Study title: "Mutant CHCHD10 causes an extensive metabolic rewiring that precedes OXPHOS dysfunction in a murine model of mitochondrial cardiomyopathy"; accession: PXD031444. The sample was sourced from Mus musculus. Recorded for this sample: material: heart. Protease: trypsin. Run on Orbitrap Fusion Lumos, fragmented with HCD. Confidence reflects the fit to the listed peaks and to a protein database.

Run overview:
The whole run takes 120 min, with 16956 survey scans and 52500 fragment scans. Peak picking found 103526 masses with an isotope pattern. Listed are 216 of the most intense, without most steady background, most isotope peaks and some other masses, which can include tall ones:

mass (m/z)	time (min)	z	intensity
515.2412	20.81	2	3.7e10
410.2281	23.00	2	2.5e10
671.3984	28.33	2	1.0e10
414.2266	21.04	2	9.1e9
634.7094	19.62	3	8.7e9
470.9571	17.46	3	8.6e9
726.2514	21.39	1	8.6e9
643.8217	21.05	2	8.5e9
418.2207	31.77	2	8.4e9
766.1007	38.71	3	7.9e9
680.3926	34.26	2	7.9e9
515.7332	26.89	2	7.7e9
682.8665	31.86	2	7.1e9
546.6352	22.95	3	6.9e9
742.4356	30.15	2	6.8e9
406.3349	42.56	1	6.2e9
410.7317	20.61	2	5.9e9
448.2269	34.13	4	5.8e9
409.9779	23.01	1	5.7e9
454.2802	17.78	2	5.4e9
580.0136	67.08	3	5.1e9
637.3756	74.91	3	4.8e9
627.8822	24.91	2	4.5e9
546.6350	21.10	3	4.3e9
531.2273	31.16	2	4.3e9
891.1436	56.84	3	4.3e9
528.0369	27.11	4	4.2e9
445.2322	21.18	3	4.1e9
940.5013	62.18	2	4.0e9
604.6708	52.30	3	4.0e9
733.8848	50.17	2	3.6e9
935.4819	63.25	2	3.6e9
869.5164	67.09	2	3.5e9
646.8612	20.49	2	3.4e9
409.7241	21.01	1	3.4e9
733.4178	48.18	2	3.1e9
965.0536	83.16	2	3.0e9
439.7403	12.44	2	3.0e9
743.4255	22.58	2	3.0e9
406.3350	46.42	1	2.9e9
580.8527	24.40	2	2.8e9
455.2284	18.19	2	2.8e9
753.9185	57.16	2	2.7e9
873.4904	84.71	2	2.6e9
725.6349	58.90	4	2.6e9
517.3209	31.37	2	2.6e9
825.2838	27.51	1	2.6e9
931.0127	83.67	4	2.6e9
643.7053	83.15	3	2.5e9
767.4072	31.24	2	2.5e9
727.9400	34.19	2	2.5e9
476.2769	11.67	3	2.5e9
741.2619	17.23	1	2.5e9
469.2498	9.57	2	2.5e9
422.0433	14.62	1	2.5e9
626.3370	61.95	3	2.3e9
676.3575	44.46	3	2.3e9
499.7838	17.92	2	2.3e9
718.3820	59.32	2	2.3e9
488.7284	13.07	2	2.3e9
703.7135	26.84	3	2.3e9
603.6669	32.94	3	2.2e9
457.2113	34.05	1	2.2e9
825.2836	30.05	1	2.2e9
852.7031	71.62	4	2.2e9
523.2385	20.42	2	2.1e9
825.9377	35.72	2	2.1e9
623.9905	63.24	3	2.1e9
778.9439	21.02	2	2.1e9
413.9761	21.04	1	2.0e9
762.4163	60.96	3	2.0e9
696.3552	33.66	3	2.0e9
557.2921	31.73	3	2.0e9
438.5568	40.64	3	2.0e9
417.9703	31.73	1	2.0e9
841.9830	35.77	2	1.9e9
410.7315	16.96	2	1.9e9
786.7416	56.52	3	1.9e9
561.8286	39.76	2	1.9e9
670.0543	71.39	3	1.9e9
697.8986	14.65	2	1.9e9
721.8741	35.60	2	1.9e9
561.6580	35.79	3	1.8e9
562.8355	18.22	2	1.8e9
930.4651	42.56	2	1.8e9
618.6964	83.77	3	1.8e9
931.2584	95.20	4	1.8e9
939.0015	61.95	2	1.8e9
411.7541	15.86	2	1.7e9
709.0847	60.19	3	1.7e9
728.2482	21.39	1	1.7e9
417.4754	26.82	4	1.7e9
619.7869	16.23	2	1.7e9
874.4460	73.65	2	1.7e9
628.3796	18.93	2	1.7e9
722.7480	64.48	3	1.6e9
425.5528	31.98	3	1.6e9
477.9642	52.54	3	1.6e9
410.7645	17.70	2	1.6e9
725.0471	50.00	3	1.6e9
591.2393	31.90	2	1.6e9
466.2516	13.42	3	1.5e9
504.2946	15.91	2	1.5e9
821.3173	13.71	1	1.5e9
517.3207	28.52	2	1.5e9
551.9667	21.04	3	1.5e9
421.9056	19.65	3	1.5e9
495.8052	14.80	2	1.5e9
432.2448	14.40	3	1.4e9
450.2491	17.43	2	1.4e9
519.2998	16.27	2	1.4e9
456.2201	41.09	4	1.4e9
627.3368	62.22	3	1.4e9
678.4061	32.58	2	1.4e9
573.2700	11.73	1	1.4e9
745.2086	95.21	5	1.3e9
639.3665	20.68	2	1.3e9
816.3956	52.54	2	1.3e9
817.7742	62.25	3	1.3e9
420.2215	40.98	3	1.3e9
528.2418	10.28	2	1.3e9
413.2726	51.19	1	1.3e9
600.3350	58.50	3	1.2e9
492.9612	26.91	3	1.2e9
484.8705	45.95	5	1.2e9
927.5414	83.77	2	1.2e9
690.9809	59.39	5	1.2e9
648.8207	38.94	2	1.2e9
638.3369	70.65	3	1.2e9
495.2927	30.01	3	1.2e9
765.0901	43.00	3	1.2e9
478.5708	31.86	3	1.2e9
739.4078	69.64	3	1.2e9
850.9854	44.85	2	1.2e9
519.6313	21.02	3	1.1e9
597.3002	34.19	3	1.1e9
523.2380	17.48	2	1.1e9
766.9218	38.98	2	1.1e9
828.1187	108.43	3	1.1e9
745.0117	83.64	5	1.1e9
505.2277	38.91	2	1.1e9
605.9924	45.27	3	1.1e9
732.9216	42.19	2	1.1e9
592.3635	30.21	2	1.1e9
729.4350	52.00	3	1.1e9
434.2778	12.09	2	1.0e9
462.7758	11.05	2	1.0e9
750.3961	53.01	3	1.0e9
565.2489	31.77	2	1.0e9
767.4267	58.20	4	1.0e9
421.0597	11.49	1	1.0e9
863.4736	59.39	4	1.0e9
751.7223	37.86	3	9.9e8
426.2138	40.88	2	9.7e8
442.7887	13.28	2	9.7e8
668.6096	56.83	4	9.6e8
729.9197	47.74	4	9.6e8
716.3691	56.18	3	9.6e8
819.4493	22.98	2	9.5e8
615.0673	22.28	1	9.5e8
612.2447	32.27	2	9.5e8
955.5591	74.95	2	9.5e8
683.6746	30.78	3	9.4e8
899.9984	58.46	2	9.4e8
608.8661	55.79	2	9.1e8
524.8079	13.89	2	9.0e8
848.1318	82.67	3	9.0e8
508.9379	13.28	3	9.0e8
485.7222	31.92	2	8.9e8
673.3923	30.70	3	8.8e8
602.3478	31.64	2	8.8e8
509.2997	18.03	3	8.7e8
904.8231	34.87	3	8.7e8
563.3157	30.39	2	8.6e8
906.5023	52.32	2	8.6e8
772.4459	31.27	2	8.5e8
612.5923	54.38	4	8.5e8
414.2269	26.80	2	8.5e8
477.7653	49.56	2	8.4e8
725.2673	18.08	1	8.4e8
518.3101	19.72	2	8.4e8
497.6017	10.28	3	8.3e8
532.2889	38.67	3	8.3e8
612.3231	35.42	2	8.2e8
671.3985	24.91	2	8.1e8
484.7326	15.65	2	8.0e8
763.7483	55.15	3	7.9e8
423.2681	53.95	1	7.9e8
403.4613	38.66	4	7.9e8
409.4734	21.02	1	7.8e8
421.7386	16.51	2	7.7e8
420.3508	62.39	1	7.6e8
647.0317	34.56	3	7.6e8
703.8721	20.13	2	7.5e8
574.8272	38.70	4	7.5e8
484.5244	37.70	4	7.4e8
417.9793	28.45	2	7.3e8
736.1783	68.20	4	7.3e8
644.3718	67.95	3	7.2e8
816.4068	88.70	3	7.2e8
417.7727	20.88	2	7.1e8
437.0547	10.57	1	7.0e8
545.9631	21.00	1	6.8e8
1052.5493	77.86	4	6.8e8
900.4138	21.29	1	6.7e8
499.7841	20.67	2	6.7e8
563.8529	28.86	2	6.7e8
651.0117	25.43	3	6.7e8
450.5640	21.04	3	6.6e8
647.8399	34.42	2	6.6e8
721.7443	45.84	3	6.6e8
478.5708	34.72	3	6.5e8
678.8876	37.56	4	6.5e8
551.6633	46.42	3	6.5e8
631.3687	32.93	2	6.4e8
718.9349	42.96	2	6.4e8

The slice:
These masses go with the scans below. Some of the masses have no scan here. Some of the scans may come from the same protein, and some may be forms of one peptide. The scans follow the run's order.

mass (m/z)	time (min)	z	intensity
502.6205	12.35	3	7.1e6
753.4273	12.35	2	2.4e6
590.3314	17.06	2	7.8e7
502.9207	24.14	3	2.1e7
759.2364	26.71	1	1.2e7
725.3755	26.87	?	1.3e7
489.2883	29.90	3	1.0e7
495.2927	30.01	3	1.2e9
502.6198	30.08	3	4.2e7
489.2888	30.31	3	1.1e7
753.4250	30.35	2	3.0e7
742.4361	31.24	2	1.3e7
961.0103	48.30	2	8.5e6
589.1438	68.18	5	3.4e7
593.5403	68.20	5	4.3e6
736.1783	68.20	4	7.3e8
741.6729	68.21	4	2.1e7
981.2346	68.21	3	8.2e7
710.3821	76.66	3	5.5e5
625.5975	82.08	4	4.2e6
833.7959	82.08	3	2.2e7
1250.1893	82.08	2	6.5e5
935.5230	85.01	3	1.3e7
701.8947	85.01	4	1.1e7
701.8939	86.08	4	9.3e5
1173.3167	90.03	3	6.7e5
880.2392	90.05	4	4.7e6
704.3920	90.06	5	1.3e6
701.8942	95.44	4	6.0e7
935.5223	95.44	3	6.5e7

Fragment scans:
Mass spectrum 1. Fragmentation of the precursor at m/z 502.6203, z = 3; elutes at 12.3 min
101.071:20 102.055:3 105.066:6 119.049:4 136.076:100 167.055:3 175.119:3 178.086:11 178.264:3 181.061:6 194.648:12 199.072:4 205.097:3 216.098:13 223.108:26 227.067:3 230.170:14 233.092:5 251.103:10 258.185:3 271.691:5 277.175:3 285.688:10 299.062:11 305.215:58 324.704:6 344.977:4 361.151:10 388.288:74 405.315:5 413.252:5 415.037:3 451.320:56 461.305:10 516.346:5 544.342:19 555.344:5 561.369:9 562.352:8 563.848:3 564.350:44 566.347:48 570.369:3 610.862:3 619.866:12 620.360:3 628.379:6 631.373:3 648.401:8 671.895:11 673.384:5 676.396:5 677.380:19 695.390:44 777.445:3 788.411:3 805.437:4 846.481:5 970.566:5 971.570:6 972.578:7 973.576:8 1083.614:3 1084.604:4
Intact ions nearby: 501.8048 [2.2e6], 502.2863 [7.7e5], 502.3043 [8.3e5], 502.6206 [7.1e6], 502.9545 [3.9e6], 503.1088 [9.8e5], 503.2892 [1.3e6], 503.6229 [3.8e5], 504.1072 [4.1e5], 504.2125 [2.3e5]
Candidate: YSQK(+304.21)EDK(+304.21) (confidence 0.99)
Protein: Tropomyosin alpha-1 chain (Tpm1, P58771) (or a close relative)
Assignments:
101.07  Imm-Q
102.06  Imm-E
136.08  Imm-Y
216.10  internal-SQ
223.11  a2
233.09  b2-H2O
251.10  b2
305.22  whole tag
361.15  b3-H2O
451.32  y1
544.34  internal-K(+304.21)E-H2O
555.34  y4-H2O^2
561.37  internal-QK(+304.21)
562.35  internal-K(+304.21)E
564.35  y4^2
566.35  y2
619.87  y5-NH3^2
628.38  y5^2
648.40  internal-SQK(+304.21)
671.90  y6^2
677.38  y3-H2O
695.39  y3
777.45  internal-SQK(+304.21)E
805.44  internal-QK(+304.21)ED

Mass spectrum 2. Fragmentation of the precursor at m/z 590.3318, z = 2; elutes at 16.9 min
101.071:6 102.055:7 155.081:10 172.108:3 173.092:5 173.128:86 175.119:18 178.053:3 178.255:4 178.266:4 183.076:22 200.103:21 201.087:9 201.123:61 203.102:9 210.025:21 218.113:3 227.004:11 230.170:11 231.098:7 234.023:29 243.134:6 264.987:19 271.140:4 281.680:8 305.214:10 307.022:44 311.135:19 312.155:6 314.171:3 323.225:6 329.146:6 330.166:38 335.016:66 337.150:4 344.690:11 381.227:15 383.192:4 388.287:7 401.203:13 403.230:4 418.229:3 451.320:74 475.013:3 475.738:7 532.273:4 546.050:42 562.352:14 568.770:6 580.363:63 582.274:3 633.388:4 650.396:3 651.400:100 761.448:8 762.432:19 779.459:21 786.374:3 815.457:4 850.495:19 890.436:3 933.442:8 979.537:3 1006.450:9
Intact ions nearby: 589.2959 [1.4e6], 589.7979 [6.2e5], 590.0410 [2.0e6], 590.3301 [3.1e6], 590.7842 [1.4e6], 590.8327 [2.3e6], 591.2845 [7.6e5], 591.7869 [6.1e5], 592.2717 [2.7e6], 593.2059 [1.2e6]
Candidate: SLEAQAEK(+304.21) (confidence 0.99)
Protein: Tropomyosin alpha-1 chain (Tpm1, P58771) (or a close relative)
Assignments:
101.07  Imm-Q
102.06  Imm-E
172.11  internal-AQ-CO
173.09  internal-EA-CO
173.13  a2
183.08  internal-EA-H2O
200.10  internal-AQ
201.09  internal-EA
201.12  b2
243.13  internal-LE
271.14  internal-AQA
305.21  whole tag
311.14  internal-EAQ-H2O
312.16  b3-H2O
314.17  internal-LEA
329.15  internal-EAQ
330.17  b3
381.23  y4-H2O^2
383.19  b4-H2O
401.20  b4
451.32  y1
562.35  y2-H2O
580.36  y2
633.39  y3-H2O
651.40  y3
761.45  y4-H2O
762.43  y4-NH3
779.46  y4
850.50  y5
979.54  y6

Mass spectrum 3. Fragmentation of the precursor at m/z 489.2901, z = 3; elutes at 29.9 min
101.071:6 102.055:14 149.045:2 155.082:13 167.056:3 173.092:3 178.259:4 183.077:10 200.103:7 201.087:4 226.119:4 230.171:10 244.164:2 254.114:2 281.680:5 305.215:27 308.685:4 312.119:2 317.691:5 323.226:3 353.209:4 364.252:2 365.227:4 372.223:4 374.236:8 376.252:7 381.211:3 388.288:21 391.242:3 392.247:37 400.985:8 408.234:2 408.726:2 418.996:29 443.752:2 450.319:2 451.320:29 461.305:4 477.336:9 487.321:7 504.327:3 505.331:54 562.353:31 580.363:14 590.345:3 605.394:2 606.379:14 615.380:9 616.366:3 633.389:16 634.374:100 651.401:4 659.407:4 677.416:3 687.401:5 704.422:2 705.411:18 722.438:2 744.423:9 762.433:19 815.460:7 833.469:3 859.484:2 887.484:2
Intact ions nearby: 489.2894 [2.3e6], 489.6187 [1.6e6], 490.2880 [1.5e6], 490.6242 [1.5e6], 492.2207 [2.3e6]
Candidate: (+304.21)-SLEAQAE(-18.01)K(+304.21) (confidence 0.50); something unlisted (confidence 0.50)
Protein: Tropomyosin alpha-1 chain (Tpm1, P58771) (or a close relative), if the peptide is right
Assignments:
101.07  Imm-Q
102.06  Imm-E
155.08  internal-AE(-18.01)-CO
173.09  internal-EA-CO
183.08  internal-AE(-18.01)
200.10  internal-AQ
201.09  internal-EA
281.68  y2^2
305.22  whole tag
308.69  y3-NH3^2
364.25  a1
372.22  y4-H2O^2
392.25  b1
408.23  y5-NH3^2
451.32  y1
477.34  a2
487.32  b2-H2O
505.33  b2
562.35  y2
606.38  a3
615.38  y3-H2O
616.37  b3-H2O
633.39  y3
634.37  b3
677.42  a4
687.40  b4-H2O
705.41  b4
744.42  y4-NH3
815.46  b5-H2O
833.47  b5
887.48  b6-NH3

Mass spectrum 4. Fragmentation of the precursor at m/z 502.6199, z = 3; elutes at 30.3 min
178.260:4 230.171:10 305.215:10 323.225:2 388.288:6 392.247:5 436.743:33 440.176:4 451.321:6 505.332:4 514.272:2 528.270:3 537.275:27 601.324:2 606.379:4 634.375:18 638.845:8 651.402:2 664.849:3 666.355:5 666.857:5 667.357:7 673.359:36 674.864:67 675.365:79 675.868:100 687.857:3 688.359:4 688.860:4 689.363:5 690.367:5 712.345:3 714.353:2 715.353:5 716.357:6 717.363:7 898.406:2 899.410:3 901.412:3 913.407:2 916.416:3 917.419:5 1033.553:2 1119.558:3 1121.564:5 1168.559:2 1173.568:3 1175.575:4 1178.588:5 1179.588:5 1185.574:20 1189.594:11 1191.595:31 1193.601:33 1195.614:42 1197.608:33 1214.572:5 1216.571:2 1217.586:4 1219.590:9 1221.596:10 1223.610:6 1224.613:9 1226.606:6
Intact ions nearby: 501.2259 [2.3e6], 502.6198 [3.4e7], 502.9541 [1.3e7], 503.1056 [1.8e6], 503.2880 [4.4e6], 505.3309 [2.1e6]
Candidate: unassigned

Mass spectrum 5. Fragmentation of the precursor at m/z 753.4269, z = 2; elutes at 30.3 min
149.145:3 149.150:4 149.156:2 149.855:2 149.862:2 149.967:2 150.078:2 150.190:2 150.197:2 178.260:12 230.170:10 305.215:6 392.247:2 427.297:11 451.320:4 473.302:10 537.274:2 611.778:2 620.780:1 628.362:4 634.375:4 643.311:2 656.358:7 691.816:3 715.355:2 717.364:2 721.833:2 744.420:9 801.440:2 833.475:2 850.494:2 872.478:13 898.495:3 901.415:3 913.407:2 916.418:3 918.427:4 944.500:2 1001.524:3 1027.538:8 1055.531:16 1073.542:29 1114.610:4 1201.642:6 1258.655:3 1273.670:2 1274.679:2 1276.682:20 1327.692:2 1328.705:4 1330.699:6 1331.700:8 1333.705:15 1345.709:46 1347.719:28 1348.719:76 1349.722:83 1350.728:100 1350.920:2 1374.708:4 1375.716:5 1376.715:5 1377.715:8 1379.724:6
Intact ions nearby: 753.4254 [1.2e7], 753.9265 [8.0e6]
Candidate: (+304.21)-SLEAQAEK(+304.21) + a sodium ion in place of a proton (+21.982 Da) (site open) (confidence 0.40); something unlisted (confidence 0.60)
Protein: Tropomyosin alpha-1 chain (Tpm1, P58771) (or a close relative), if the peptide is right
Assignments:
305.22  whole tag
392.25  b1
451.32  y1
634.38  b3
656.36  y3-NH3
744.42  parent-H2O^2
801.44  y4
833.48  b5
872.48  y5
1001.52  y6
1027.54  a7
1055.53  b7
1114.61  y7

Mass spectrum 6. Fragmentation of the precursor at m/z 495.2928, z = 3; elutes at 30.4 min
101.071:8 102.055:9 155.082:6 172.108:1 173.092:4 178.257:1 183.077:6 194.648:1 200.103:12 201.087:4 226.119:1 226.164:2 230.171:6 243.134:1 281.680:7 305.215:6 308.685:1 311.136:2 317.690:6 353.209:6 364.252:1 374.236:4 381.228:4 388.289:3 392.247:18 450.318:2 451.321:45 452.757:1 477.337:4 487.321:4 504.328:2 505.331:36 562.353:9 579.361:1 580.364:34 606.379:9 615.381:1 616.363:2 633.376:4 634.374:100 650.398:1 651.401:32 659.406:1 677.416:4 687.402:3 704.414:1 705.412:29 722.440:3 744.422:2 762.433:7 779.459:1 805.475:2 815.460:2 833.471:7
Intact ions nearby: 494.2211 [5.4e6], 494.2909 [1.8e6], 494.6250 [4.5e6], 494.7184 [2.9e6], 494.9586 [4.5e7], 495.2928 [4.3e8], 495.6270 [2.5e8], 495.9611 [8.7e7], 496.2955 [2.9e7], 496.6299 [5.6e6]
Relative to scan 2, the neutral mass is about 304.21 Da heavier. Shared peaks include scan 2's y1, y2, y3 and y4. Moved by the same mass: that scan's b2 to 505.33, b3 to 634.37, b4 to 705.41.
Candidate: (+304.21)-SLEAQAEK(+304.21) (confidence 0.99)
Protein: Tropomyosin alpha-1 chain (Tpm1, P58771) (or a close relative)
Assignments:
101.07  Imm-Q
102.06  Imm-E
172.11  internal-AQ-CO
173.09  internal-EA-CO
183.08  internal-EA-H2O
200.10  internal-AQ
201.09  internal-EA
226.16  y1^2
243.13  internal-LE
281.68  y2-H2O^2
305.22  whole tag
317.69  y3-NH3^2
364.25  a1
381.23  y4-H2O^2
392.25  b1
451.32  y1
477.34  a2
487.32  b2-H2O
505.33  b2
562.35  y2-H2O
580.36  y2
606.38  a3
616.36  b3-H2O
634.37  b3
651.40  y3
677.42  a4
687.40  b4-H2O
705.41  b4
762.43  y4-NH3
779.46  y4
805.48  a5
815.46  b5-H2O
833.47  b5

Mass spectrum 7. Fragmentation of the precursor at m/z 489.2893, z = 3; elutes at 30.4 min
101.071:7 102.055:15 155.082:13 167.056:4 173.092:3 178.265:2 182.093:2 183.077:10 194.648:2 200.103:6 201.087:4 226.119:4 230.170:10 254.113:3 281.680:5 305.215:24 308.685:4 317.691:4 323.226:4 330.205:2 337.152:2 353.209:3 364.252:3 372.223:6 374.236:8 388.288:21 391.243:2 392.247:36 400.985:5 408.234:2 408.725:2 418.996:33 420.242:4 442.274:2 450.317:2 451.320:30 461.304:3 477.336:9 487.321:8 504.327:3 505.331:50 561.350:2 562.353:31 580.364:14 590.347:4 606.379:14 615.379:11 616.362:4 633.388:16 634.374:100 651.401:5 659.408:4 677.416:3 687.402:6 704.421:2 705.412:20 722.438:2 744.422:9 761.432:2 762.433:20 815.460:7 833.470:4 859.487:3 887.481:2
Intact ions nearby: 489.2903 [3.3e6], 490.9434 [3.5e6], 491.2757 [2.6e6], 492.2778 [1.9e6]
Against scan 6, this peptide measures about 18.01 Da lighter. Recurring here: that scan's b1, b2, b3, b4, b5 and y1. Moved by the same mass: scan 6's y2 to 562.35, y3 to 633.39.
Candidate: (+304.21)-SLEAQAE(-18.01)K(+304.21) (confidence 0.80); something unlisted (confidence 0.20)
Protein: Tropomyosin alpha-1 chain (Tpm1, P58771) (or a close relative), if the peptide is right
Assignments:
101.07  Imm-Q
102.06  Imm-E
155.08  internal-AE(-18.01)-CO
173.09  internal-EA-CO
183.08  internal-AE(-18.01)
200.10  internal-AQ
201.09  internal-EA
281.68  y2^2
305.22  whole tag
308.69  y3-NH3^2
364.25  a1
372.22  y4-H2O^2
392.25  b1
408.23  y5-NH3^2
451.32  y1
477.34  a2
487.32  b2-H2O
505.33  b2
562.35  y2
606.38  a3
615.38  y3-H2O
616.36  b3-H2O
633.39  y3
634.37  b3
677.42  a4
687.40  b4-H2O
705.41  b4
744.42  y4-NH3
815.46  b5-H2O
833.47  b5
887.48  b6-NH3

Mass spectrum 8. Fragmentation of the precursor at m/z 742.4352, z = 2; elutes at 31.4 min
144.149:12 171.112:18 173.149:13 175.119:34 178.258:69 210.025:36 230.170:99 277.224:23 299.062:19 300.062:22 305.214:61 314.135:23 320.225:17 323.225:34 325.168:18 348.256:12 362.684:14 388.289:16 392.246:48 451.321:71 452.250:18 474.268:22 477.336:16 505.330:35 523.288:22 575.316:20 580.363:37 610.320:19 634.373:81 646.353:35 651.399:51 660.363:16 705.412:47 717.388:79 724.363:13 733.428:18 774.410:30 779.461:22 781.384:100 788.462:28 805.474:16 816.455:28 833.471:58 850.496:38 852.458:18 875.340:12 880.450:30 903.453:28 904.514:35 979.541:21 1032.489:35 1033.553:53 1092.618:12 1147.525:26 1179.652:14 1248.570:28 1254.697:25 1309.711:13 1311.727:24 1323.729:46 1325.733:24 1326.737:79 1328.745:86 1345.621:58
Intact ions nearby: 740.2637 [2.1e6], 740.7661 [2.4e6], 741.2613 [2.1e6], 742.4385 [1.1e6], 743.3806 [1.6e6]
The same neutral mass as scan 6, at another charge. Shared peaks include that scan's b2, b3, b4, b5, y1, y2, y3 and y4.
Candidate: (+304.21)-SLEAQAEK(+304.21) (confidence 0.99)
Protein: Tropomyosin alpha-1 chain (Tpm1, P58771) (or a close relative)
Assignments:
305.21  whole tag
392.25  b1
451.32  y1
477.34  a2
505.33  b2
580.36  y2
634.37  b3
651.40  y3
705.41  b4
733.43  parent-H2O^2
779.46  y4
805.47  a5
833.47  b5
850.50  y5
904.51  b6
979.54  y6
1033.55  b7
1092.62  y7

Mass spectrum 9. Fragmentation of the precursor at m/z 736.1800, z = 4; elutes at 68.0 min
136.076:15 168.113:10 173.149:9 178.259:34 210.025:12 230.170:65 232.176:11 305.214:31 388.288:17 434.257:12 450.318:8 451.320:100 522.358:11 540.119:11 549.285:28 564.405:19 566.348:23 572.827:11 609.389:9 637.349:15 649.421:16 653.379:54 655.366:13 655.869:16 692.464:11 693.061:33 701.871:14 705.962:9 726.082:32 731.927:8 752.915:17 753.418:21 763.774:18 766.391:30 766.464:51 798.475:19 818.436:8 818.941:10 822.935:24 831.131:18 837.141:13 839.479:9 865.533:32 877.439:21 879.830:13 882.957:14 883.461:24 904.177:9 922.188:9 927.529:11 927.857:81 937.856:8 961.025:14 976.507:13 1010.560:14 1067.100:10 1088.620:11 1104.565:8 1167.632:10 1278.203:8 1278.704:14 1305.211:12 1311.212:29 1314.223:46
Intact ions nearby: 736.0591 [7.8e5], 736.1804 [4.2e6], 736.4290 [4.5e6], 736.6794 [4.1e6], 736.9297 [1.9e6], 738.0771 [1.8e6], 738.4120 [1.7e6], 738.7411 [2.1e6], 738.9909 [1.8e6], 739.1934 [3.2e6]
Candidate: (+304.21)-EDK(+304.21)YEEEIK(+304.21)VLSDK(+304.21) (confidence 0.99)
Protein: Tropomyosin alpha-1 chain (Tpm1, P58771)
Assignments:
136.08  Imm-Y
305.21  whole tag
434.26  b1
451.32  y1
549.29  b2
566.35  y2
572.83  b4^2
637.35  b5^2
649.42  y6^2
653.38  y3
693.06  b9^3
701.87  b6^2
705.96  y7^2
726.08  b10^3
731.93  parent-NH3^4
763.77  b11^3
766.39  b7^2
766.46  y4
798.48  y12^3
822.94  b8^2
831.13  b13^3
865.53  y5
1088.62  b10^2
Likely also present: (+304.21)-AEEWGVQYVETSAK(+304.21), 3+, precursor 735.73. Ions: y2 522.36, y3 609.39, y5 839.48, b5 877.44, b6 976.51, b7 1104.57

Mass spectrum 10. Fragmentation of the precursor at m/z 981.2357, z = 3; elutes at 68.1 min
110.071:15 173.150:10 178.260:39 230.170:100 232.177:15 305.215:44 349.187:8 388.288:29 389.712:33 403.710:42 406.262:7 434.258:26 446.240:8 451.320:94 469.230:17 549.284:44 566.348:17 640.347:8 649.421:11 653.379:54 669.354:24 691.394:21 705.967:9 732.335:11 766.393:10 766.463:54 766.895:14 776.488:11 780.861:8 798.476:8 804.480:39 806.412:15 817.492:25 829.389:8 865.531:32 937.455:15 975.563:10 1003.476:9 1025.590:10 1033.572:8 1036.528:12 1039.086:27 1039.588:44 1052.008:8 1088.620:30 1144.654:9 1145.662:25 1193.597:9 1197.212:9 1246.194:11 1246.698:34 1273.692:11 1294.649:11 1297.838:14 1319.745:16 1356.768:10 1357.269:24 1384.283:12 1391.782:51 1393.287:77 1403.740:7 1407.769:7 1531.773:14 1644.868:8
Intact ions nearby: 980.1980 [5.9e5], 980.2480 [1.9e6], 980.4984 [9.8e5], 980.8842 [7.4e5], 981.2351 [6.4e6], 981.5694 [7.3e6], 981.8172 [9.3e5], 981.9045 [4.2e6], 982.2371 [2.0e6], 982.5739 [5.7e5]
The same neutral mass as scan 9, at another charge and at about the same time. The peaks in common include that scan's y1, y2, y3, y4, y5, y6^2, y7^2 and y12^3.
Candidate: (+304.21)-EDK(+304.21)YEEEIK(+304.21)VLSDK(+304.21) (confidence 0.99)
Protein: Tropomyosin alpha-1 chain (Tpm1, P58771)
Assignments:
305.22  whole tag
406.26  a1
434.26  b1
451.32  y1
549.28  b2
566.35  y2
649.42  y6^2
653.38  y3
705.97  y7^2
766.39  b7^2
766.46  y4
766.90  b7^2 M+1
798.48  y12^3
804.48  internal-EEIK(+304.21)
865.53  y5
975.56  parent-NH3^3
1039.09  b9^2
1039.59  b9^2 M+1
1088.62  b10^2
1144.65  b4
1197.21  y12^2
1246.19  b13^2
1273.69  b5
1297.84  y6
1531.77  b7
1644.87  b8

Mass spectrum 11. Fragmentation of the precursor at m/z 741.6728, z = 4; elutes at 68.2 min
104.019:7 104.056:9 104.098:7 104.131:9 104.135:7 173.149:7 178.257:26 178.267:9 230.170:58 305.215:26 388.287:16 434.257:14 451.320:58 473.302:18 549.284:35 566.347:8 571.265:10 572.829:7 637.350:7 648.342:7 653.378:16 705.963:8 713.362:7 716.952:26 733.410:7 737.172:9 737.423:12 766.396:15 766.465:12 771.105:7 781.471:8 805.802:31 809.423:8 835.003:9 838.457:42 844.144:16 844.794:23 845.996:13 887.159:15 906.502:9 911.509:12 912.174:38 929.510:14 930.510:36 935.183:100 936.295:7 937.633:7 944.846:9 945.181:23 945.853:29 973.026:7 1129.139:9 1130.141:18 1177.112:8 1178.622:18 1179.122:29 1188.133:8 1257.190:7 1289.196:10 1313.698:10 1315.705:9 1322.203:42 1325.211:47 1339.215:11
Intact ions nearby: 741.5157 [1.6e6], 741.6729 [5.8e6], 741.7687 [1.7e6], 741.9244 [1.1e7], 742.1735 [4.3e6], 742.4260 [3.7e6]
Relative to scan 9, this peptide measures about 21.97 Da heavier. Shared peaks include that scan's b2, b4^2, b5^2, y1, y2, y3, y4 and y7^2. Shifted by that mass, divided by the ion's charge: that scan's b10^3 to 733.41, b11^3 to 771.11, b13^3 to 838.46, y12^3 to 805.80.
Candidate: (+304.21)-EDK(+304.21)YEEEIK(+304.21)VLSDK(+304.21) + a sodium ion in place of a proton (+21.982 Da) (site open) (confidence 0.90)
Protein: Tropomyosin alpha-1 chain (Tpm1, P58771)
Assignments:
305.22  whole tag
434.26  b1
451.32  y1
549.28  b2
566.35  y2
572.83  b4^2
637.35  b5^2
653.38  y3
705.96  y7^2
733.41  b10^3
737.17  parent-H2O^4
737.42  parent-NH3^4
766.47  y4
771.11  b11^3
781.47  y8^2
805.80  y12^3
838.46  b13^3
844.14  y13^3
846.00  y9^2
1257.19  b13^2

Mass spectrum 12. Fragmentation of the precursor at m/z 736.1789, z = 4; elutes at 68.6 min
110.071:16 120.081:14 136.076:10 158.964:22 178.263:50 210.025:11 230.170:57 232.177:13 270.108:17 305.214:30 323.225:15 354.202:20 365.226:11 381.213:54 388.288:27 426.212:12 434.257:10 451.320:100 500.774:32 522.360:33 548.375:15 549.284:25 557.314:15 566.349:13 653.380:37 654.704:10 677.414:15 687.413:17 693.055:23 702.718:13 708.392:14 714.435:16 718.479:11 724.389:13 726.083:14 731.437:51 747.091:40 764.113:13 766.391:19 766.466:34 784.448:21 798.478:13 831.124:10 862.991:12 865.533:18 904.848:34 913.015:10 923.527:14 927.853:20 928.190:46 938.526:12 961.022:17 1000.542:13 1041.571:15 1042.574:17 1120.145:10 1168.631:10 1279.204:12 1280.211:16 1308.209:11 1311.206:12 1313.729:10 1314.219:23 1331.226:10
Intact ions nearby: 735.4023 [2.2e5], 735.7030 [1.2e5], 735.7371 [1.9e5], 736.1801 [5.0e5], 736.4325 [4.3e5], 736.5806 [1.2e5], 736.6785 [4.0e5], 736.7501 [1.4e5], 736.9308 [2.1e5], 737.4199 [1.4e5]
The same neutral mass as scan 10, at another charge. Recurring here: scan 10's b2, b7^2, y1, y2, y3, y4, y5 and y12^3.
Candidate: (+304.21)-EDK(+304.21)YEEEIK(+304.21)VLSDK(+304.21) (confidence 0.99)
Protein: Tropomyosin alpha-1 chain (Tpm1, P58771)
Assignments:
136.08  Imm-Y
305.21  whole tag
434.26  b1
451.32  y1
549.28  b2
566.35  y2
653.38  y3
693.06  b9^3
726.08  b10^3
766.39  b7^2
766.47  y4
798.48  y12^3
831.12  b13^3
865.53  y5

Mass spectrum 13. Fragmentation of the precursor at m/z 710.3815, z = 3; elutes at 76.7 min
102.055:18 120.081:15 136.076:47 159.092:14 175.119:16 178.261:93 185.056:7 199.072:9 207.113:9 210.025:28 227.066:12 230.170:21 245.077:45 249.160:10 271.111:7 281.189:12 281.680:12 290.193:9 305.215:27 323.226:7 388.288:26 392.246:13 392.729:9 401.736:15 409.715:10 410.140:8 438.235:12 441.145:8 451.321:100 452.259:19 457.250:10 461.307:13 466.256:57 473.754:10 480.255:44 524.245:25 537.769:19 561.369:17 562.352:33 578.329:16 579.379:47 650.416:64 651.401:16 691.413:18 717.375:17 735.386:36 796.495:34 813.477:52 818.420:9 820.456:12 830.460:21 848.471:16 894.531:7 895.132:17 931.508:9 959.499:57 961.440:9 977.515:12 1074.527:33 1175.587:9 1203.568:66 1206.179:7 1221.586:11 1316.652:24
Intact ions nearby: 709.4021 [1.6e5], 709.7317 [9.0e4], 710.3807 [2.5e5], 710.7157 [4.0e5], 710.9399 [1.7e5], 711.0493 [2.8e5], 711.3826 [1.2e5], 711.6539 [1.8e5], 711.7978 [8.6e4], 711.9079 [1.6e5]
Candidate: no confident match

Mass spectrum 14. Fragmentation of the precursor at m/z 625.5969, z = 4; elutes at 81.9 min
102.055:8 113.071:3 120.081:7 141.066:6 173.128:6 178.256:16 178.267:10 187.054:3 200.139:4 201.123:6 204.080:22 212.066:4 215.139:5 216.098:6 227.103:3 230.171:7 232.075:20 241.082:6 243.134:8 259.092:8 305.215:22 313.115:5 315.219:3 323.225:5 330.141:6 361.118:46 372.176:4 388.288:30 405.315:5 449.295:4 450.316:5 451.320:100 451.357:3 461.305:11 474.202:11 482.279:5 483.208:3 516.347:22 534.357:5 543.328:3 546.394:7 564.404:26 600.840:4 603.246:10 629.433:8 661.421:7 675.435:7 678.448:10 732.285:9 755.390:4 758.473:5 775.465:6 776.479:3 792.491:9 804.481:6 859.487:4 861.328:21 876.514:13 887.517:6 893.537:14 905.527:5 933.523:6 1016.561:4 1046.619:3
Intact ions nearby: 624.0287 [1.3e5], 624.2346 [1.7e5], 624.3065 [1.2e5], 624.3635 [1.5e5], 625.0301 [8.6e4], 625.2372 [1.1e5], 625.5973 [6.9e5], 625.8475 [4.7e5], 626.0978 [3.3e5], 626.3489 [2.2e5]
Candidate: C(+57.02)AELEEELK(+304.21)TVTNNLK(+304.21) (confidence 0.99)
Protein: Tropomyosin alpha-1 chain (Tpm1, P58771)
Assignments:
102.06  Imm-E
173.13  internal-TV-CO
201.12  internal-TV
204.08  a2
215.14  internal-EL-CO
216.10  internal-TN
232.08  b2
241.08  internal-EE-H2O
243.13  internal-EL
259.09  internal-EE
305.22  whole tag
330.14  internal-TNN
361.12  b3
372.18  internal-ELE
451.32  y1
474.20  b4
516.35  internal-K(+304.21)T-H2O
534.36  internal-K(+304.21)T
546.39  y2-H2O
564.40  y2
603.25  b5
661.42  y3-NH3
675.44  internal-ELK(+304.21)
678.45  y3
732.29  b6
775.47  y4-NH3
776.48  internal-ELK(+304.21)T
792.49  y4
804.48  internal-EELK(+304.21)
861.33  b7
876.51  y5-NH3
893.54  y5

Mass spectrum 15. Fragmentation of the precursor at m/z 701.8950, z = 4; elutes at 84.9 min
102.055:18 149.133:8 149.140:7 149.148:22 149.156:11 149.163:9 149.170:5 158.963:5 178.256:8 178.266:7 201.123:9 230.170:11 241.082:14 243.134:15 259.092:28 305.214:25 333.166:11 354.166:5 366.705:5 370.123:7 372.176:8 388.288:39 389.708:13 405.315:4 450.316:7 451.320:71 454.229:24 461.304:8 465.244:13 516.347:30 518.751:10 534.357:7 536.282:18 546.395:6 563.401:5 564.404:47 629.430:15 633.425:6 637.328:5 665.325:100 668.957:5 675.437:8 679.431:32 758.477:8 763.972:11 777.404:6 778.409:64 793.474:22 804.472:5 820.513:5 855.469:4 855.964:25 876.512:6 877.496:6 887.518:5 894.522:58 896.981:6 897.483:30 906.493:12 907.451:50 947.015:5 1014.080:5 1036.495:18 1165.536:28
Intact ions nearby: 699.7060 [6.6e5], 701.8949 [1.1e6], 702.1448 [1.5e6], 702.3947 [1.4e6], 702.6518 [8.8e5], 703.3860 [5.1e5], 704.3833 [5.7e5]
Candidate: (+304.21)-C(+57.02)AELEEELK(+304.21)TVTNN(+0.98)LK(+304.21) (confidence 0.98)
Protein: Tropomyosin alpha-1 chain (Tpm1, P58771)
Assignments:
102.06  Imm-E
201.12  internal-TV
241.08  internal-EE-H2O
243.13  internal-EL
259.09  internal-EE
305.21  whole tag
354.17  internal-ELE-H2O
372.18  internal-ELE
451.32  y1
465.24  b1
516.35  internal-K(+304.21)T-H2O
534.36  internal-K(+304.21)T
536.28  b2
546.40  y2-H2O
564.40  y2
633.43  internal-K(+304.21)TV
637.33  a3
665.33  b3
675.44  internal-ELK(+304.21)
679.43  y3
763.97  y8^2
778.41  b4
793.47  y4
820.51  y9^2
855.96  b9^2
876.51  y5-H2O
877.50  y5-NH3
894.52  y5
897.48  b10-H2O^2
906.49  b10^2
907.45  b5
947.02  b11-H2O^2
1014.08  y12^2
1036.50  b6
1165.54  b7

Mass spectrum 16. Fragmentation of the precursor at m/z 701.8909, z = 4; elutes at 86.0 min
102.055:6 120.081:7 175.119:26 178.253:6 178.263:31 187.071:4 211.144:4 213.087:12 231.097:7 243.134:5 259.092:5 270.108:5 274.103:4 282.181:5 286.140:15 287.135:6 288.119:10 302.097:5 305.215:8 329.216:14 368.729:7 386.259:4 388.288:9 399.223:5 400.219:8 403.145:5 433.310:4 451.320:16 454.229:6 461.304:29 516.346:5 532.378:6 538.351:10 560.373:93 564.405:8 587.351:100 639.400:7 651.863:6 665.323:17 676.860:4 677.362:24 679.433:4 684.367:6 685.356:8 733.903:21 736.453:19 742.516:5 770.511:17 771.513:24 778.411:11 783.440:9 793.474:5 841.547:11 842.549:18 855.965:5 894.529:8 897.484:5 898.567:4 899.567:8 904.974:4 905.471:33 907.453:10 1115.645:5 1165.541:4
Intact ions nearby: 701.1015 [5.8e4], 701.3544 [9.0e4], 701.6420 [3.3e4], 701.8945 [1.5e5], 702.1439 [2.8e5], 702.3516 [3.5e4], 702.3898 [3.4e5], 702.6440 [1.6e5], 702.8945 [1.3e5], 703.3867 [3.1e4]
Same precursor as scan 15. Recurring here: scan 15's b5, b7, b9^2, y1, y2, y3, y4 and y5.
Candidate: (+304.21)-C(+57.02)AELEEELK(+304.21)TVTNN(+0.98)LK(+304.21) (confidence 0.85); (+304.21)-C(+57.02)AELEEELK(+304.21)TVTN(+0.98)NLK(+304.21) (confidence 0.05)
The peaks do not settle the modification site.
Protein: Tropomyosin alpha-1 chain (Tpm1, P58771)
Assignments (best match):
102.06  Imm-E
305.22  whole tag
433.31  y1-H2O
451.32  y1
564.41  y2
665.32  b3
679.43  y3
778.41  b4
793.47  y4
855.97  b9^2
894.53  y5
897.48  b10-H2O^2
907.45  b5
1165.54  b7

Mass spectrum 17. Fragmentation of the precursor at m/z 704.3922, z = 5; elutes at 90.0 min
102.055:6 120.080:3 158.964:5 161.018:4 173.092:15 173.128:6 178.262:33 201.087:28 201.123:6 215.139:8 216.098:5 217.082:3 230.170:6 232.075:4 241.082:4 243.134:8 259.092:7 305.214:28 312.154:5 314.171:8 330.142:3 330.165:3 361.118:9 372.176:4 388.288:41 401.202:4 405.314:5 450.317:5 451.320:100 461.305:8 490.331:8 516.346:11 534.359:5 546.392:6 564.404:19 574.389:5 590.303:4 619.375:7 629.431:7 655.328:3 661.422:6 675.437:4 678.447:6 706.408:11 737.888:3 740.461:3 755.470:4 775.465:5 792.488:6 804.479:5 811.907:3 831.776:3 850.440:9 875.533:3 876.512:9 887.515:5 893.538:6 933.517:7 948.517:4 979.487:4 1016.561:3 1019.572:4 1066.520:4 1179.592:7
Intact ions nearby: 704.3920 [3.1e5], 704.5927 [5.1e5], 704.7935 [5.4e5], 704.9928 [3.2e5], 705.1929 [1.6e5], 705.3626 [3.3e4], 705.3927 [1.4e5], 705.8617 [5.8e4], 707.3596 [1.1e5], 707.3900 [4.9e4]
Against scan 14, the neutral mass is about 1018.57 Da heavier. Shared peaks include scan 14's y1, y2, y3, y4 and y5.
Candidate: AELSEGK(+304.21)C(+57.02)AELEEELK(+304.21)TVTNNLK(+304.21) (confidence 0.90)
Protein: Tropomyosin alpha-1 chain (Tpm1, P58771)
Assignments:
102.06  Imm-E
173.09  a2
173.13  internal-LS-CO
201.09  b2
201.12  internal-LS
215.14  internal-EL-CO
216.10  internal-TN
217.08  internal-SE
232.08  internal-C(+57.02)A
241.08  internal-EE-H2O
243.13  internal-EL
259.09  internal-EE
305.21  whole tag
312.15  internal-ELS-H2O
314.17  b3
330.14  internal-TNN
330.17  internal-ELS
361.12  internal-C(+57.02)AE
372.18  internal-ELE
401.20  b4
451.32  y1
490.33  internal-GK(+304.21)
516.35  internal-K(+304.21)T-H2O
534.36  internal-K(+304.21)T
546.39  y2-H2O
564.40  y2
590.30  b8^2
619.38  internal-EGK(+304.21)
661.42  y3-NH3
675.44  internal-ELK(+304.21)
678.45  y3
706.41  internal-SEGK(+304.21)
775.47  y4-NH3
792.49  y4
804.48  internal-EELK(+304.21)
875.53  y5-H2O
876.51  y5-NH3
893.54  y5
1019.57  b7
1179.59  b8

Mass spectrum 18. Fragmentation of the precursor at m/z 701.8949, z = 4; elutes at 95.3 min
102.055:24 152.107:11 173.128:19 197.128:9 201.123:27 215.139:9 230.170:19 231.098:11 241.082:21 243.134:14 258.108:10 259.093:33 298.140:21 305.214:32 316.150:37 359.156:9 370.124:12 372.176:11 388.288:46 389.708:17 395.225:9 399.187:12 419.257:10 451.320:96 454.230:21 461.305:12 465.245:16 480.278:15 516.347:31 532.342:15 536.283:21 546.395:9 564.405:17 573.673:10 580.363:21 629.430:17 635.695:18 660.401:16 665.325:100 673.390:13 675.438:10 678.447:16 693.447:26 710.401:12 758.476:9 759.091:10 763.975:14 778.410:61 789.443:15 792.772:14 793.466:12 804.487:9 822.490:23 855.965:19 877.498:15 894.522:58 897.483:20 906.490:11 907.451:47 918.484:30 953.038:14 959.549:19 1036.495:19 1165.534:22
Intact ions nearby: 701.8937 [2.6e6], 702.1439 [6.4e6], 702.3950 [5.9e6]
Same precursor as scan 15, but 10 min later. A modification may sit on another residue here, which would move the fragments between the two sites. The peaks in common include scan 15's b6, b7, b9^2, b10^2, y1, y2, y5 and y8^2.
Candidate: (+304.21)-C(+57.02)AELEEELK(+304.21)TVTN(+0.98)NLK(+304.21) (confidence 0.90); (+304.21)-C(+57.02)AELEEELK(+304.21)TVTNN(+0.98)LK(+304.21) (confidence 0.05)
The peaks do not settle the modification site.
Protein: Tropomyosin alpha-1 chain (Tpm1, P58771)
Assignments (best match):
102.06  Imm-E
173.13  internal-TV-CO
201.12  internal-TV
215.14  internal-EL-CO
231.10  internal-EE-CO
241.08  internal-EE-H2O
243.13  internal-EL
259.09  internal-EE
298.14  internal-VTN(+0.98)-H2O
305.21  whole tag
316.15  internal-VTN(+0.98)
372.18  internal-ELE
451.32  y1
465.25  b1
536.28  b2
546.40  y2-H2O
564.41  y2
665.33  b3
675.44  internal-ELK(+304.21)
678.45  y3
763.98  y8^2
778.41  b4
855.97  b9^2
877.50  y5-NH3
894.52  y5
897.48  b10-H2O^2
906.49  b10^2
907.45  b5
1036.50  b6
1165.53  b7

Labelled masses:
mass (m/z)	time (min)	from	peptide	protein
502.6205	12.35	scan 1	YSQK(+304.21)EDK(+304.21)	Tpm1 (or a close relative)
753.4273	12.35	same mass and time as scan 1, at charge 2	YSQK(+304.21)EDK(+304.21)	Tpm1 (or a close relative)
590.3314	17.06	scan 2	SLEAQAEK(+304.21)	Tpm1 (or a close relative)
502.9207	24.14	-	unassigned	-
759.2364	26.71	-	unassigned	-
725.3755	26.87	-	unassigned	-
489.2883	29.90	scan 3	(+304.21)-SLEAQAE(-18.01)K(+304.21) (only a guess)	Tpm1 (or a close relative), if the peptide is right
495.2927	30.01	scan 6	(+304.21)-SLEAQAEK(+304.21)	Tpm1 (or a close relative)
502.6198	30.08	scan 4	unassigned	-
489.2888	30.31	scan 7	(+304.21)-SLEAQAE(-18.01)K(+304.21) (uncertain)	Tpm1 (or a close relative), if the peptide is right
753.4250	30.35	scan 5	(+304.21)-SLEAQAEK(+304.21) + a sodium ion in place of a proton (+21.982 Da) (site open) (only a guess)	Tpm1 (or a close relative), if the peptide is right
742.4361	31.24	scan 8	(+304.21)-SLEAQAEK(+304.21)	Tpm1 (or a close relative)
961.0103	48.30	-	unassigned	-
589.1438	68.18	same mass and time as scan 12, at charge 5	(+304.21)-EDK(+304.21)YEEEIK(+304.21)VLSDK(+304.21)	Tpm1
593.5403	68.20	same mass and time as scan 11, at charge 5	(+304.21)-EDK(+304.21)YEEEIK(+304.21)VLSDK(+304.21) with a sodium ion in place of a proton (+21.982 Da) (unlocalised)	Tpm1
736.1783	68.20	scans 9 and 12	(+304.21)-EDK(+304.21)YEEEIK(+304.21)VLSDK(+304.21)	Tpm1
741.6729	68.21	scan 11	(+304.21)-EDK(+304.21)YEEEIK(+304.21)VLSDK(+304.21) + a sodium ion in place of a proton (+21.982 Da) (site open)	Tpm1
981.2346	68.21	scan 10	(+304.21)-EDK(+304.21)YEEEIK(+304.21)VLSDK(+304.21)	Tpm1
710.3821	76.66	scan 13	unassigned	-
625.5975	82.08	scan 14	C(+57.02)AELEEELK(+304.21)TVTNNLK(+304.21)	Tpm1
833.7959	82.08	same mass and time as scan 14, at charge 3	C(+57.02)AELEEELK(+304.21)TVTNNLK(+304.21)	Tpm1
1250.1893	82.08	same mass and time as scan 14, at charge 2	C(+57.02)AELEEELK(+304.21)TVTNNLK(+304.21)	Tpm1
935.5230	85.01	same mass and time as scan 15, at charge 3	(+304.21)-C(+57.02)AELEEELK(+304.21)TVTNN(+0.98)LK(+304.21)	Tpm1
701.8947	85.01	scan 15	(+304.21)-C(+57.02)AELEEELK(+304.21)TVTNN(+0.98)LK(+304.21)	Tpm1
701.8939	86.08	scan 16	(+304.21)-C(+57.02)AELEEELK(+304.21)TVTNN(+0.98)LK(+304.21) (site uncertain)	Tpm1
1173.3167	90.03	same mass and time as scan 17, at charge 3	AELSEGK(+304.21)C(+57.02)AELEEELK(+304.21)TVTNNLK(+304.21)	Tpm1
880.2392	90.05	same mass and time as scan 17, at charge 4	AELSEGK(+304.21)C(+57.02)AELEEELK(+304.21)TVTNNLK(+304.21)	Tpm1
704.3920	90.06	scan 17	AELSEGK(+304.21)C(+57.02)AELEEELK(+304.21)TVTNNLK(+304.21)	Tpm1
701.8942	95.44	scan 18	(+304.21)-C(+57.02)AELEEELK(+304.21)TVTN(+0.98)NLK(+304.21) (site uncertain)	Tpm1
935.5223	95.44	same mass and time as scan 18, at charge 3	(+304.21)-C(+57.02)AELEEELK(+304.21)TVTN(+0.98)NLK(+304.21) (site uncertain)	Tpm1

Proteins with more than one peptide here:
- Scans 1, 2, 6, 8, 9, 10, 11, 12, 14, 15, 16, 17 and 18: 5 peptides of Tropomyosin alpha-1 chain (Tpm1, P58771). These scans cover residues 183-231 of its 284 residues. 2 of the peptides could also come from a close relative. Scans 3, 5 and 7 may belong here too.